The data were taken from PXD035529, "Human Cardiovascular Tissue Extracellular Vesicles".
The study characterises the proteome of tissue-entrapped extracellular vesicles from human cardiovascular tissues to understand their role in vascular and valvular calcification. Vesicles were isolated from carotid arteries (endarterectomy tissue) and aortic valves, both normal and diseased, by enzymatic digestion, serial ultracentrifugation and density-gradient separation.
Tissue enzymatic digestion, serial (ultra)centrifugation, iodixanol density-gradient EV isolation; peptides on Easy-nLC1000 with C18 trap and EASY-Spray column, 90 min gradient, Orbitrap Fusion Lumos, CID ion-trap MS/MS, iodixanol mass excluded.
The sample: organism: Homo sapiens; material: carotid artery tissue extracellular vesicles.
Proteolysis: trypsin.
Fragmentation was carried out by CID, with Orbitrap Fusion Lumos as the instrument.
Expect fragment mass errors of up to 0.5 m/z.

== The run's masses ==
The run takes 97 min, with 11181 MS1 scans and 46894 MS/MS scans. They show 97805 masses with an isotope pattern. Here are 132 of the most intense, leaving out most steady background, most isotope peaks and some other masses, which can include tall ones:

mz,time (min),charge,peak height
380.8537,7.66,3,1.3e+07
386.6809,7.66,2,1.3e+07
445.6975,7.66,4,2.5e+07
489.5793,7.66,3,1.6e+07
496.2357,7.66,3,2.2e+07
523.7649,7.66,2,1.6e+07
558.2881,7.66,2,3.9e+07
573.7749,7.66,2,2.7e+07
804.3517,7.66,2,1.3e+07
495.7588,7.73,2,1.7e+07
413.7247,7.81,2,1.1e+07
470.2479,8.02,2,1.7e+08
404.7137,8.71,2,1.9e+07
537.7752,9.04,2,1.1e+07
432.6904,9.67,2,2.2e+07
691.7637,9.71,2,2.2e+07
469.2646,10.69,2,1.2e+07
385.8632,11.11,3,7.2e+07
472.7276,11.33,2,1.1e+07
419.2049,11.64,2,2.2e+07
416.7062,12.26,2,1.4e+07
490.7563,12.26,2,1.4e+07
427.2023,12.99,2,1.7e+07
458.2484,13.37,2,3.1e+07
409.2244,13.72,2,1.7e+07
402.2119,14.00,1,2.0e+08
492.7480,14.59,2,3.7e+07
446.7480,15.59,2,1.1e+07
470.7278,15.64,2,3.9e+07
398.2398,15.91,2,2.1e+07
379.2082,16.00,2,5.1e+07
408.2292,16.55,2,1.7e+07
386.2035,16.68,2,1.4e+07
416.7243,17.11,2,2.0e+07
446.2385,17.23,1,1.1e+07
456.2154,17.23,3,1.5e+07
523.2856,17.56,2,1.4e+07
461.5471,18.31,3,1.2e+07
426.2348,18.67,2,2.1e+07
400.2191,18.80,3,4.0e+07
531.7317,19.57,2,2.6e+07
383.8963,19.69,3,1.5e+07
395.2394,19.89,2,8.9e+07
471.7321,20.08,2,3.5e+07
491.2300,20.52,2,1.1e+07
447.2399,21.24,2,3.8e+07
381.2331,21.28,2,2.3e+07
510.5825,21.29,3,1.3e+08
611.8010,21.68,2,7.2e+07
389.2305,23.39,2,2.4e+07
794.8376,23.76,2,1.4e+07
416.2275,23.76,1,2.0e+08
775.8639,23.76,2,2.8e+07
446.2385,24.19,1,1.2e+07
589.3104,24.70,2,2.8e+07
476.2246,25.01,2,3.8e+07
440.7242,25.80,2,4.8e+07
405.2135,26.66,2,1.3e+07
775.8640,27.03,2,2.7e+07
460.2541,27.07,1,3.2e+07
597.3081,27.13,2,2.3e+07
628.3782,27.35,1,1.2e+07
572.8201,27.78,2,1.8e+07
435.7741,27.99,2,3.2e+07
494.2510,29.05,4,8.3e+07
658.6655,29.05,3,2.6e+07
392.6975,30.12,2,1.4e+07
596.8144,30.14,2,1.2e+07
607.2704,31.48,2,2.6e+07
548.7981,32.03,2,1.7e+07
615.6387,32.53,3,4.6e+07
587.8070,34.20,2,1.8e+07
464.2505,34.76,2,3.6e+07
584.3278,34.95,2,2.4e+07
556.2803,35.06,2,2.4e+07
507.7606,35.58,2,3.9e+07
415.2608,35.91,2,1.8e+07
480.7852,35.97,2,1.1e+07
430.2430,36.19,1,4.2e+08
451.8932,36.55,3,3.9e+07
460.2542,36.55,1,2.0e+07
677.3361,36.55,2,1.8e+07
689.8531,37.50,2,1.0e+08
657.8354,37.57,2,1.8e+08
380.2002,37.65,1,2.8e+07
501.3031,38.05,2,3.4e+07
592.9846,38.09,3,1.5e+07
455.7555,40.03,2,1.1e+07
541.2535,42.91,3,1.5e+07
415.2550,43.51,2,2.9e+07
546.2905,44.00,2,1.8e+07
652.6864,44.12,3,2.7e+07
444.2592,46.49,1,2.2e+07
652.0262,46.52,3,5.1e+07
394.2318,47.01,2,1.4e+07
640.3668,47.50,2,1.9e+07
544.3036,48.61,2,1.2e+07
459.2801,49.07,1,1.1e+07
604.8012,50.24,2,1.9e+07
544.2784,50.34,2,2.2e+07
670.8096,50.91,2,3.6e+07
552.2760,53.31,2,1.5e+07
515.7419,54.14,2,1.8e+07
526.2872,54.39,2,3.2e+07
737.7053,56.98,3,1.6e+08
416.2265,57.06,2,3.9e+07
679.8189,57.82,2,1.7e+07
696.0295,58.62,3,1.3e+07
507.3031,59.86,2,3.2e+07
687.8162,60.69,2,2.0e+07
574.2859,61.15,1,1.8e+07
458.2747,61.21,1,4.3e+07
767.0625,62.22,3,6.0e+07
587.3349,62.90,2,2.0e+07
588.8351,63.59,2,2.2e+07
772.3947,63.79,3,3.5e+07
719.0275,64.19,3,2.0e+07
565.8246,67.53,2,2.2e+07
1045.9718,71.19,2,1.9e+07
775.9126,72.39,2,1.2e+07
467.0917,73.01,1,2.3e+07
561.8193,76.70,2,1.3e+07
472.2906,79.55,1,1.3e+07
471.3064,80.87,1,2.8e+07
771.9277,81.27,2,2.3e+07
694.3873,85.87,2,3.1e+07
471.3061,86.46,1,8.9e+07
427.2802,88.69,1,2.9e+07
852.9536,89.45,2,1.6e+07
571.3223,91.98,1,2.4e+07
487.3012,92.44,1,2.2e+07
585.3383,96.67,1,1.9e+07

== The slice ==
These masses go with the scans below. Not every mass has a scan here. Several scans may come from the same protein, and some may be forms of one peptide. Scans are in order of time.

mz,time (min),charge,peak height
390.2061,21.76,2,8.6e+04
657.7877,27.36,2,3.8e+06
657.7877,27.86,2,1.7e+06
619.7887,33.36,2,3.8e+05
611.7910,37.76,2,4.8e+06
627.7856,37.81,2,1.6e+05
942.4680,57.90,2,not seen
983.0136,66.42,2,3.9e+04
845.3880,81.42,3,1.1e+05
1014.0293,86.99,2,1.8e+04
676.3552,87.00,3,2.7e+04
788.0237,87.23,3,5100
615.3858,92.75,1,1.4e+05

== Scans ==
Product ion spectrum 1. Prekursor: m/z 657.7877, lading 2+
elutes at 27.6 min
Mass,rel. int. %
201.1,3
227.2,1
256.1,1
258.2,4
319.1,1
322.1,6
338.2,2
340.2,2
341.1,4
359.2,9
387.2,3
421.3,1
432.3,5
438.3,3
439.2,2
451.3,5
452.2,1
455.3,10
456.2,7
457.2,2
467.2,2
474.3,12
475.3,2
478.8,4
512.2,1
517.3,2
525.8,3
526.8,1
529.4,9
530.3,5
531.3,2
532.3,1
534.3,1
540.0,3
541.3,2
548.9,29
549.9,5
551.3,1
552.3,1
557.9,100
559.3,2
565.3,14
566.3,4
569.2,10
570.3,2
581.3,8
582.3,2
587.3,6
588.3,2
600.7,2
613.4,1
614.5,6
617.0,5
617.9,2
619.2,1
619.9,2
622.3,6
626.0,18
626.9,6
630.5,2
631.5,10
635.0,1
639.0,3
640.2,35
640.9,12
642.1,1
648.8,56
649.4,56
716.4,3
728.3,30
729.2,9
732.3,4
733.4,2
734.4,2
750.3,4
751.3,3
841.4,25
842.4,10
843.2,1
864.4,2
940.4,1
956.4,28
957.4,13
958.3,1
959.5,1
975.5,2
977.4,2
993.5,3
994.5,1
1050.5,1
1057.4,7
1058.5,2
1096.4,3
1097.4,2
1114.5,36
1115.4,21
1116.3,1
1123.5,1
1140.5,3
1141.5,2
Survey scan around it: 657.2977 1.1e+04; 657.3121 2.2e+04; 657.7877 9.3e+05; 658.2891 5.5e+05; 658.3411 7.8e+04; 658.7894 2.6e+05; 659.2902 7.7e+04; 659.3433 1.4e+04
Peptide candidates: {"SLGTDLM[Dioxidation]NEM[Oxidation]R": "very likely, 90%"}
Fragment assignments: 557.9 -> y9(2+), 648.8 -> prec-H2O(2+), 1114.5 -> y9, 728.3 -> y5, 548.9 -> y9-H2O(2+), 956.4 -> y7, 841.4 -> y6, 1115.4 -> y9 isotope, 565.3 -> y4, 957.4 -> y7 isotope, 474.3 -> b5, 569.2 -> b6-H2O, 842.4 -> y6 isotope, 359.2 -> b4, 529.4 -> y8(2+), 729.2 -> y5 isotope, 1057.4 -> y8, 322.1 -> y2, 614.5 -> y10(2+), 587.3 -> b6, 451.3 -> y3, 566.3 -> y4 isotope, 478.8 -> y7(2+), 750.3 -> b7, 732.3 -> b7-H2O, 258.2 -> b3, 201.1 -> b2, 1096.4 -> y9-H2O, 1140.5 -> b10, 993.5 -> b9, 751.3 -> b7 isotope, 1058.5 -> y8 isotope, 1141.5 -> b10 isotope, 588.3 -> b6 isotope, 570.3 -> b6-H2O isotope, 559.3 -> a6, 733.4 -> b7-H2O isotope, 475.3 -> b5 isotope, 452.2 -> y3 isotope, 994.5 -> b9 isotope

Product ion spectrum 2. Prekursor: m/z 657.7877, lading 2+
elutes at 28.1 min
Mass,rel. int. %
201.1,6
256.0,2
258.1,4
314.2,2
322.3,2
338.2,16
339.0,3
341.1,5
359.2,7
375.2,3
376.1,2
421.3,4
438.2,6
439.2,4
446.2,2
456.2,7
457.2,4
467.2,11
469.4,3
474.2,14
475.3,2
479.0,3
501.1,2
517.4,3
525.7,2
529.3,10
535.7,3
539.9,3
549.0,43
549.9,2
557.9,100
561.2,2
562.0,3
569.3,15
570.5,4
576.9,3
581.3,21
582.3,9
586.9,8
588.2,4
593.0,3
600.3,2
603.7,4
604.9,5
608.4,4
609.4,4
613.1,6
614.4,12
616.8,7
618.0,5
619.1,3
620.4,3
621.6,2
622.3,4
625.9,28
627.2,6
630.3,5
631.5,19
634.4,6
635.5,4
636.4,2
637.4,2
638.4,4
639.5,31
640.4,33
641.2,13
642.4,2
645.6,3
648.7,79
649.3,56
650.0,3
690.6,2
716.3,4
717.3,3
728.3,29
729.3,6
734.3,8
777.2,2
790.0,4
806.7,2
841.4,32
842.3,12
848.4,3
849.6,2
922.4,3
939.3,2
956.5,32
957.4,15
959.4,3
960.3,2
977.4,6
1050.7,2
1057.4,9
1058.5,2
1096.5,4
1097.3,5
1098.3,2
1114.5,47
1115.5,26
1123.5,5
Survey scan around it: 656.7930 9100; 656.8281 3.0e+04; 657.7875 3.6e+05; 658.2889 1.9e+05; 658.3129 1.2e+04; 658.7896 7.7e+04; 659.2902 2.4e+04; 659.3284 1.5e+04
Same precursor as scan 1. A modification may sit on another residue here, which would move the fragments between the two sites. Shared peaks include that scan's y5, y6, y7, y8, y8(2+), y9, y9(2+) and y10(2+).
Peptide candidates: {"SLGTDLM[Oxidation]NEM[Dioxidation]R": "very likely, 85%"}
Fragment assignments: 557.9 -> y9(2+), 648.7 -> prec-H2O(2+), 1114.5 -> y9, 549.0 -> y9-H2O(2+), 841.4 -> y6, 956.5 -> y7, 728.3 -> y5, 1115.5 -> y9 isotope, 581.3 -> y4, 338.2 -> y2, 569.3 -> b6-H2O, 957.4 -> y7 isotope, 474.2 -> b5, 842.3 -> y6 isotope, 614.4 -> y10(2+), 467.2 -> y3, 529.3 -> y8(2+), 1057.4 -> y8, 582.3 -> y4 isotope, 734.3 -> b7, 359.2 -> b4, 456.2 -> b5-H2O, 729.3 -> y5 isotope, 201.1 -> b2, 977.4 -> b9, 341.1 -> b4-H2O, 1123.5 -> b10-NH3, 258.1 -> b3, 570.5 -> b6-H2O isotope, 1096.5 -> y9-H2O, 716.3 -> b7-H2O, 848.4 -> b8, 959.4 -> b9-H2O, 960.3 -> b9-H2O isotope, 1058.5 -> y8 isotope, 475.3 -> b5 isotope

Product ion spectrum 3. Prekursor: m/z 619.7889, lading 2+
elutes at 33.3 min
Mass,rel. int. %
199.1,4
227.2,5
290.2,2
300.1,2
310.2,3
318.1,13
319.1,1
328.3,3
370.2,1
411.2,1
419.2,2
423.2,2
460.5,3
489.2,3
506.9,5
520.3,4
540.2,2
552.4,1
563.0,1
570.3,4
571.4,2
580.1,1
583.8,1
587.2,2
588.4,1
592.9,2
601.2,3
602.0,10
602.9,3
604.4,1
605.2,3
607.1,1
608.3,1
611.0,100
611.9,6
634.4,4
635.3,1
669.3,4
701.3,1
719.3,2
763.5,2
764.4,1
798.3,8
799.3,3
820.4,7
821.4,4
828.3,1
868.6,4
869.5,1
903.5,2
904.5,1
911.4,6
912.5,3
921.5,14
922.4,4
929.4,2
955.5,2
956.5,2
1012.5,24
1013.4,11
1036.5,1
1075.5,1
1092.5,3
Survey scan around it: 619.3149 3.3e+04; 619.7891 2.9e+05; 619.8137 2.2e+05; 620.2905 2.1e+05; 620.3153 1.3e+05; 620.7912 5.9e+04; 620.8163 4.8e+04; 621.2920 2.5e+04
Peptide candidates: {"W[Oxidation]DTGENPIYK": "very likely, 90%"}
Fragment assignments: 611.0 -> prec-H2O(2+), 921.5 -> y8, 318.1 -> b2, 798.3 -> b7-H2O, 820.4 -> y7, 911.4 -> b8-H2O, 520.3 -> y4, 922.4 -> y8 isotope, 821.4 -> y7 isotope, 634.4 -> y5, 1092.5 -> b9, 605.2 -> b5, 310.2 -> y2, 719.3 -> b6, 300.1 -> b2-H2O, 763.5 -> y6, 903.5 -> y8-H2O, 635.3 -> y5 isotope, 764.4 -> y6 isotope

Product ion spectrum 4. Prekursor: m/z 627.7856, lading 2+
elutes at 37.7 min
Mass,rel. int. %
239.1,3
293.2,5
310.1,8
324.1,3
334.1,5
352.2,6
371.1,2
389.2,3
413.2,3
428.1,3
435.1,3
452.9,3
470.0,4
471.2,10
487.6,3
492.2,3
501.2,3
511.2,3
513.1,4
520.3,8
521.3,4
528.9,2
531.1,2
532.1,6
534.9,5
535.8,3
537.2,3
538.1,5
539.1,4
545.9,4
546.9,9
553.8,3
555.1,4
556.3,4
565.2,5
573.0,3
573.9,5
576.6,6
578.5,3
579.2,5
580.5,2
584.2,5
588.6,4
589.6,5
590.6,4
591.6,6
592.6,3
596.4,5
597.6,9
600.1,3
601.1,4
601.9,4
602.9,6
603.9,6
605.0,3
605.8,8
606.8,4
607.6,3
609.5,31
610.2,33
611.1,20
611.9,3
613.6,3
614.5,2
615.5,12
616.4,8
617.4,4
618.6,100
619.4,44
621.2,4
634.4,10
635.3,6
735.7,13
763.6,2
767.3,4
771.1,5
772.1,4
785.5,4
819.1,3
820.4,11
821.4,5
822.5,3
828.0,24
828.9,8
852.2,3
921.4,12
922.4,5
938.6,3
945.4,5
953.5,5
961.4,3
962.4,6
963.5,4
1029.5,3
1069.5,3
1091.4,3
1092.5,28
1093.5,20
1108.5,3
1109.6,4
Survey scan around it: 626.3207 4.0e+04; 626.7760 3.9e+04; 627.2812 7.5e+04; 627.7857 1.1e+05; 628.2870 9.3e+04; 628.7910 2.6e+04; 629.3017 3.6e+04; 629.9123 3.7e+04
Compared with scan 3, the neutral mass is about 15.99 Da heavier. The peaks in common include that scan's y2, y4, y5, y7 and y8. Moved by the same mass: scan 3's b2 to 334.1, b5 to 621.2, b9 to 1108.5.
Peptide candidates: {"W[Dioxidation]DTGENPIYK": "very likely, 85%"}
Fragment assignments: 618.6 -> prec-H2O(2+), 921.4 -> y8, 820.4 -> y7, 634.4 -> y5, 520.3 -> y4, 310.1 -> y2, 334.1 -> b2, 821.4 -> y7 isotope, 945.4 -> b8, 922.4 -> y8 isotope, 293.2 -> y2-NH3, 521.3 -> y4 isotope, 621.2 -> b5, 435.1 -> b3, 1091.4 -> b9-NH3, 1108.5 -> b9, 492.2 -> b4

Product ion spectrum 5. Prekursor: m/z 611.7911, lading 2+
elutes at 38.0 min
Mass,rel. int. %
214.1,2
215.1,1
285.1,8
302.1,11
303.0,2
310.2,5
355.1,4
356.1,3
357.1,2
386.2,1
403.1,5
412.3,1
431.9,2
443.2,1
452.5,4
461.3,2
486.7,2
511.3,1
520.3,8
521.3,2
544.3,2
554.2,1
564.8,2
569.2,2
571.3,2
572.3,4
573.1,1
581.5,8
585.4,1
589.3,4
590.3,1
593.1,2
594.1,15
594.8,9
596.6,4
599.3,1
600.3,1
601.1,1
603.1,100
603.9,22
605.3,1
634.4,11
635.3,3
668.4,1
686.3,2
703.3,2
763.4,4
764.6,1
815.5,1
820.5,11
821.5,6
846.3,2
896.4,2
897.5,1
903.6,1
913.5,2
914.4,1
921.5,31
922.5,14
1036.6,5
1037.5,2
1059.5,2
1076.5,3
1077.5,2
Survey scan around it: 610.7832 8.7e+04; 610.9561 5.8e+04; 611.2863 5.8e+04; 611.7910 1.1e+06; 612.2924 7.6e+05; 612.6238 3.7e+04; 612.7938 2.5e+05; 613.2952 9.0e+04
Against scan 3, the neutral mass is about 16.00 Da lighter. The peaks in common include scan 3's y2, y4, y5, y6, y7 and y8. Shifted by that mass: that scan's b2 to 302.1, b5 to 589.3, b6 to 703.3, b9 to 1076.5.
Peptide candidates: {"WDTGENPIYK": "near certain, 99%"}
Fragment assignments: 603.1 -> prec-H2O(2+), 921.5 -> y8, 922.5 -> y8 isotope, 820.5 -> y7, 302.1 -> b2, 634.4 -> y5, 285.1 -> b2-NH3, 520.3 -> y4, 821.5 -> y7 isotope, 403.1 -> b3, 1036.6 -> y9, 310.2 -> y2, 589.3 -> b5, 763.4 -> y6, 1076.5 -> b9, 635.3 -> y5 isotope, 913.5 -> b8, 461.3 -> y8(2+), 703.3 -> b6, 521.3 -> y4 isotope, 1037.5 -> y9 isotope, 1077.5 -> b9 isotope, 590.3 -> b5 isotope, 914.4 -> b8 isotope

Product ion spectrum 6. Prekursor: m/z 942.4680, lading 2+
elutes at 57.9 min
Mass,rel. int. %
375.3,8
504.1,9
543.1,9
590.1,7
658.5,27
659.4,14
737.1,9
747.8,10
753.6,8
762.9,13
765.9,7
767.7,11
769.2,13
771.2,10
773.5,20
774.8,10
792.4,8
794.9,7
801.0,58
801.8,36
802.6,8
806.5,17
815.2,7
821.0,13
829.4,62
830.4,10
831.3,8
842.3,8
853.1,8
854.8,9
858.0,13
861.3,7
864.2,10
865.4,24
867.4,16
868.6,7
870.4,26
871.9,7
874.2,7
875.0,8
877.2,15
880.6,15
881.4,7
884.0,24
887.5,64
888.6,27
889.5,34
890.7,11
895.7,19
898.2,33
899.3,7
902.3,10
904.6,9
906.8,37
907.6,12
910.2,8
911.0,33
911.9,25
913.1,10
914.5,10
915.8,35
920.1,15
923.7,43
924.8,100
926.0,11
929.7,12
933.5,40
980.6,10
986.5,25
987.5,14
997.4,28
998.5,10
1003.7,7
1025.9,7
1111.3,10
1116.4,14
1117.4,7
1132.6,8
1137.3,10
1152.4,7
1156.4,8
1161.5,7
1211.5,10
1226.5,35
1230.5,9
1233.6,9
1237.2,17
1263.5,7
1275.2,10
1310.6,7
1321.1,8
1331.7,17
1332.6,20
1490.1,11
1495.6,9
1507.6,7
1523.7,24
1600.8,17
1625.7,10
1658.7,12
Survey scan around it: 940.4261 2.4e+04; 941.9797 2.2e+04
Peptide candidates: {"ILYM[Dioxidation]TDEVNDPSLTIK": "very likely, 90%"}
Fragment assignments: 887.5 -> y8, 829.4 -> y14(2+), 933.5 -> prec-H2O(2+), 1226.5 -> b10, 898.2 -> b7, 997.4 -> b8, 658.5 -> y6, 888.6 -> y8 isotope, 870.4 -> a7 or y8-NH3, 986.5 -> y9, 1523.7 -> b13, 773.5 -> y7, 1331.7 -> y12, 659.4 -> y6 isotope, 987.5 -> y9 isotope, 769.2 -> b6, 747.8 -> y13(2+), 1111.3 -> b9, 998.5 -> b8 isotope, 1230.5 -> y11, 899.3 -> b7 isotope

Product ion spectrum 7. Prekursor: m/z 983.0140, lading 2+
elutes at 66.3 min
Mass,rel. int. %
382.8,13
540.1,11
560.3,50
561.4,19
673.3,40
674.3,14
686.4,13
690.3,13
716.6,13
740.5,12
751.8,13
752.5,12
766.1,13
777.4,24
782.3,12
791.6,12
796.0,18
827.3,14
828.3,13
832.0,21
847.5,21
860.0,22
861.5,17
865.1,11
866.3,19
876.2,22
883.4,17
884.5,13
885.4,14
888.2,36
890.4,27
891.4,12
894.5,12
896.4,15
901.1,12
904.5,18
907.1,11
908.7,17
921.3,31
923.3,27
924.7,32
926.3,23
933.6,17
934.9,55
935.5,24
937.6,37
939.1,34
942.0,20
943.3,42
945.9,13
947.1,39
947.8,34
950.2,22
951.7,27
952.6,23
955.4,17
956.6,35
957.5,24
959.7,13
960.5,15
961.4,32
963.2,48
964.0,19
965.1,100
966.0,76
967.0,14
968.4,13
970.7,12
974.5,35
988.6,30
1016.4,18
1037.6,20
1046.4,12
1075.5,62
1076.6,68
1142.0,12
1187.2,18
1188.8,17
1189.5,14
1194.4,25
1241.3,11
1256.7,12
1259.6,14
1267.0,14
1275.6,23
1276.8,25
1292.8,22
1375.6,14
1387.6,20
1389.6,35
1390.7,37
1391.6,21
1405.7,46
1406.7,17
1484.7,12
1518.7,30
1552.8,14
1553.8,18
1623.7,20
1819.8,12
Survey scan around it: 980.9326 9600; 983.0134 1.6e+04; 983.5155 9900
Peptide candidates: {"IIDAYNSLSSEVILENGK": "near certain, 99%"}
Fragment assignments: 1075.5 -> y10, 560.3 -> y5, 1405.7 -> b13, 673.3 -> y6 or b6-NH3, 1390.7 -> y13 isotope, 1389.6 -> y13, 1518.7 -> b14, 988.6 -> y9, 890.4 -> b8, 777.4 -> b7, 1275.6 -> y12, 1387.6 -> b13-H2O, 1623.7 -> y15, 561.4 -> y5 isotope, 883.4 -> y8-H2O, 1406.7 -> b13 isotope, 1552.8 -> y14, 690.3 -> b6, 891.4 -> b8 isotope

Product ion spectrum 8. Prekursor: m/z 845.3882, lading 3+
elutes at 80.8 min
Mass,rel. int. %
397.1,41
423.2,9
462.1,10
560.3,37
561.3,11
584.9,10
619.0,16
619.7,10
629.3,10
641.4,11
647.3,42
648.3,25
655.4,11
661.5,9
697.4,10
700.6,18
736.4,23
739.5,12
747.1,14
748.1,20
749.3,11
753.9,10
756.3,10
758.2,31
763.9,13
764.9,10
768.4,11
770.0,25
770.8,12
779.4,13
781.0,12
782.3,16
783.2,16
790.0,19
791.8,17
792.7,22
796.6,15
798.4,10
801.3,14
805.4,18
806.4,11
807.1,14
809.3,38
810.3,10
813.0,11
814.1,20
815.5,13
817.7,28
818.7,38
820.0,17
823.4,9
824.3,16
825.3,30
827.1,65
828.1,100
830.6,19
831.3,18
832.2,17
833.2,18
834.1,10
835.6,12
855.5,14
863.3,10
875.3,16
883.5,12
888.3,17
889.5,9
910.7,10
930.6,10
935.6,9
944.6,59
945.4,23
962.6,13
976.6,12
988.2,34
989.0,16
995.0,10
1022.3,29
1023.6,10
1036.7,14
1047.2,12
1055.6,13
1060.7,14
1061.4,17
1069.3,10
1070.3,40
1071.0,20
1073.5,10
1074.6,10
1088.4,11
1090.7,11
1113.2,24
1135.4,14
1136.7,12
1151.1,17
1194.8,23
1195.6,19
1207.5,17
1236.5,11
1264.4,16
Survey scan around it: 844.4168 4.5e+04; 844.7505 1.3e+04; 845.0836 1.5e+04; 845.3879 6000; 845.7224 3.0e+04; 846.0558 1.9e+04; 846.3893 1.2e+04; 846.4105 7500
Peptide candidates: {"RAEDYPIDLYYLM[Oxidation]DLSYSM[Dioxidation]K": "likely, 80%"}
Fragment assignments: 944.6 -> b15(2+), 647.3 -> y5, 397.1 -> y3, 560.3 -> y4, 988.2 -> b16(2+), 1022.3 -> y8, 1113.2 -> b18(2+), 1194.8 -> b19(2+), 830.6 -> b13(2+), 875.3 -> y7, 619.0 -> b10(2+), 1135.4 -> y9, 561.3 -> y4 isotope, 1236.5 -> b10, 1073.5 -> b9

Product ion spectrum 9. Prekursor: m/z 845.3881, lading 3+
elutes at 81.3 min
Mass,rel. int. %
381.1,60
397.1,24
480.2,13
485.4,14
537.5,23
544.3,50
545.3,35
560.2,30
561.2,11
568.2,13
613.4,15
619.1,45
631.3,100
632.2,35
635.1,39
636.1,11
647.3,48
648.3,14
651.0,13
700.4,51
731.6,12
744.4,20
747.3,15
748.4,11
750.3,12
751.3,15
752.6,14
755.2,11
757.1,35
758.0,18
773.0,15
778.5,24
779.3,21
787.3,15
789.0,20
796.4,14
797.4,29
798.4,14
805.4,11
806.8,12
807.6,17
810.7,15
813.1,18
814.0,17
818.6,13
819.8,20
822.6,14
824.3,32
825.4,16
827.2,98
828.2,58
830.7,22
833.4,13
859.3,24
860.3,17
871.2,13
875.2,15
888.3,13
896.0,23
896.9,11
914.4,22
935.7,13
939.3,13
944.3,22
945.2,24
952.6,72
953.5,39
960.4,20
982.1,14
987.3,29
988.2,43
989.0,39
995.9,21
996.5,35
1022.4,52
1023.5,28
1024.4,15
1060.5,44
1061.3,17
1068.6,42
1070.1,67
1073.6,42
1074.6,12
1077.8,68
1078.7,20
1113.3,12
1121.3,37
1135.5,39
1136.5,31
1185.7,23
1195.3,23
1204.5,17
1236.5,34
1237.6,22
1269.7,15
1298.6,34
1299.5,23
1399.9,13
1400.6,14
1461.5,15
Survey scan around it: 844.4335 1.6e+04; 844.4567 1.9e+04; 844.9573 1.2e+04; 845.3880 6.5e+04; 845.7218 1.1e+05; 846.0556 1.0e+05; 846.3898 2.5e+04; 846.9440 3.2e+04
Peptide candidates: {"RAEDYPIDLYYLM[Dioxidation]DLSYSM[Oxidation]K": "very likely, 90%"}
Fragment assignments: 631.3 -> y5, 952.6 -> b15(2+), 1077.8 -> b17(2+), 381.1 -> y3, 1022.4 -> y8, 700.4 -> b11(2+), 544.3 -> y4, 619.1 -> b10(2+), 1073.6 -> b9, 1135.5 -> y9, 1121.3 -> b18(2+), 632.2 -> y5 isotope, 757.1 -> b12(2+), 1298.6 -> y10, 1236.5 -> b10, 1136.5 -> y9 isotope, 1023.5 -> y8 isotope, 859.3 -> y7, 537.5 -> b9(2+), 1299.5 -> y10 isotope, 1185.7 -> b19-H2O(2+), 896.0 -> b14(2+), 1237.6 -> b10 isotope, 995.9 -> b16(2+), 960.4 -> b8, 744.4 -> y6, 860.3 -> y7 isotope, 731.6 -> y11(2+), 1074.6 -> b9 isotope

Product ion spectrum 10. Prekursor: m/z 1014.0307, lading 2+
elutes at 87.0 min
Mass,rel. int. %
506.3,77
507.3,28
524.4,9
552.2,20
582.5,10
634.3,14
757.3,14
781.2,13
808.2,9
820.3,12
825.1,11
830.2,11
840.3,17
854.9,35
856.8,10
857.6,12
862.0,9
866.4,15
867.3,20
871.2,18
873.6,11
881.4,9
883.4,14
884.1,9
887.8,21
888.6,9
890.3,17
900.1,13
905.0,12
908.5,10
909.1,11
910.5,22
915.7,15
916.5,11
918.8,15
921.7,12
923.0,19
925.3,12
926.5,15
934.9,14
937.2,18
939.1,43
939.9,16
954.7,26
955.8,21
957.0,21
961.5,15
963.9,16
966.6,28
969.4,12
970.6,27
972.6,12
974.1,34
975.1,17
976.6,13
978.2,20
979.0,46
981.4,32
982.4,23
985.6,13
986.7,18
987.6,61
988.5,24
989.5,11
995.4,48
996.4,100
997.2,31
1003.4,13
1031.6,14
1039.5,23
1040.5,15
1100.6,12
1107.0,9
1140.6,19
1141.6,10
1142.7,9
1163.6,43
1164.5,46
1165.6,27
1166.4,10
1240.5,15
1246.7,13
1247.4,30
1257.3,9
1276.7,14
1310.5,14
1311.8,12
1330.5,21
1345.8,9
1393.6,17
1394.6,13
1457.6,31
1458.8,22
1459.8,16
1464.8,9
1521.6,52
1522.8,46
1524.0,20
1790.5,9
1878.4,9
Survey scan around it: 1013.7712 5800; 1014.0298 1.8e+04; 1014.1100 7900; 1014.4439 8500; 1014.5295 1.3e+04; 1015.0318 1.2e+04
Peptide candidates: {"NIQTIFAVTEEFQPVYK": "near certain, 99%"}
Fragment assignments: 506.3 -> y4, 1521.6 -> b13, 1457.6 -> y12, 507.3 -> y4 isotope, 1039.5 -> y8, 1458.8 -> y12 isotope, 910.5 -> y7, 957.0 -> y16(2+), 552.2 -> b5-H2O, 1140.6 -> y9, 1393.6 -> b12, 1040.5 -> y8 isotope, 634.3 -> y5, 1310.5 -> y11, 1394.6 -> b12 isotope, 781.2 -> y6, 1246.7 -> b11, 1100.6 -> b10-NH3, 1141.6 -> y9 isotope

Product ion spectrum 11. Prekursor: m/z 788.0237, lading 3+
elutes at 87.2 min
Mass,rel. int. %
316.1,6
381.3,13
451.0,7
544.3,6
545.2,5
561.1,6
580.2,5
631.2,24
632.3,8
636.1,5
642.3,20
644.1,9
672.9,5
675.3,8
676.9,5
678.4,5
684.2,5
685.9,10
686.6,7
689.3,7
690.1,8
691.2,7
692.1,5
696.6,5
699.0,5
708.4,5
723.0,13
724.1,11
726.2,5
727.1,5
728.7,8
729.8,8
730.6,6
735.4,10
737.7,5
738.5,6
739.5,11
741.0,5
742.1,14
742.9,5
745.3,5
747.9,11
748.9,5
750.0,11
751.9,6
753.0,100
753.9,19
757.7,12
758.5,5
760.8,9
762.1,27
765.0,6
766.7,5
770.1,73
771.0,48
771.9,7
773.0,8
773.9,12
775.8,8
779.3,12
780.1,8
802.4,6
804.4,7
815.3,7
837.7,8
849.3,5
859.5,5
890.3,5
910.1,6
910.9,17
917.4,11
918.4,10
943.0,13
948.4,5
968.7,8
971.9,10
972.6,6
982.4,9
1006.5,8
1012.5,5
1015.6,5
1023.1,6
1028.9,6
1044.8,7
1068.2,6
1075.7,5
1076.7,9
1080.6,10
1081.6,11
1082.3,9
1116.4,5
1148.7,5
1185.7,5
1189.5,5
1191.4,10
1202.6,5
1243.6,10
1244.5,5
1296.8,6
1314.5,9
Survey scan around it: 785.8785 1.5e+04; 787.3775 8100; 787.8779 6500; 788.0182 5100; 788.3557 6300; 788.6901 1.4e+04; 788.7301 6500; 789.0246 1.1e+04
Against scan 9, the neutral mass is about 172.09 Da lighter. The peaks in common include scan 9's y3, y4, y5 and y7.
Peptide candidates: {"AEDYPIDLYYLM[Oxidation]DLSYSM[Oxidation]K": "near certain, 99%"}
Fragment assignments: 631.2 -> y5, 642.3 -> y10(2+), 381.3 -> y3, 1081.6 -> y17(2+), 917.4 -> b8, 1243.6 -> b10, 1080.6 -> b9, 982.4 -> b16-H2O(2+), 1006.5 -> y8, 632.3 -> y5 isotope, 804.4 -> b7, 689.3 -> b6, 544.3 -> y4, 1244.5 -> b10 isotope, 859.5 -> y7

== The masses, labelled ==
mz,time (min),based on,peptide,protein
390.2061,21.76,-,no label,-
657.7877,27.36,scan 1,SLGTDLM[Dioxidation]NEM[Oxidation]R,ITGB1
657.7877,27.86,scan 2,SLGTDLM[Oxidation]NEM[Dioxidation]R,ITGB1
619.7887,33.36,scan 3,W[Oxidation]DTGENPIYK,ITGB1
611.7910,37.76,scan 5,WDTGENPIYK,ITGB1
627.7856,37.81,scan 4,W[Dioxidation]DTGENPIYK,ITGB1
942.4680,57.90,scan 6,ILYM[Dioxidation]TDEVNDPSLTIK,MT-CO2
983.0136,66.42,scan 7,IIDAYNSLSSEVILENGK,ITGB1
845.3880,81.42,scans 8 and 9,RAEDYPIDLYYLM[Dioxidation]DLSYSM[Oxidation]K,ITGB1
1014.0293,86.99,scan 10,NIQTIFAVTEEFQPVYK,ITGB1
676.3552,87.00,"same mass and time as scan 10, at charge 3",NIQTIFAVTEEFQPVYK,ITGB1
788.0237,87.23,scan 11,AEDYPIDLYYLM[Oxidation]DLSYSM[Oxidation]K,ITGB1
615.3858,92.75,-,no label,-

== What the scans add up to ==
- Scans 1, 2, 3, 4, 5, 7, 9, 10 and 11: 6 peptides of Integrin beta-1 (ITGB1, P05556). These scans cover residues 137-156, 164-174, 330-346, 371-388 and 775-784 of its 798 residues. Scan 8 may belong here too.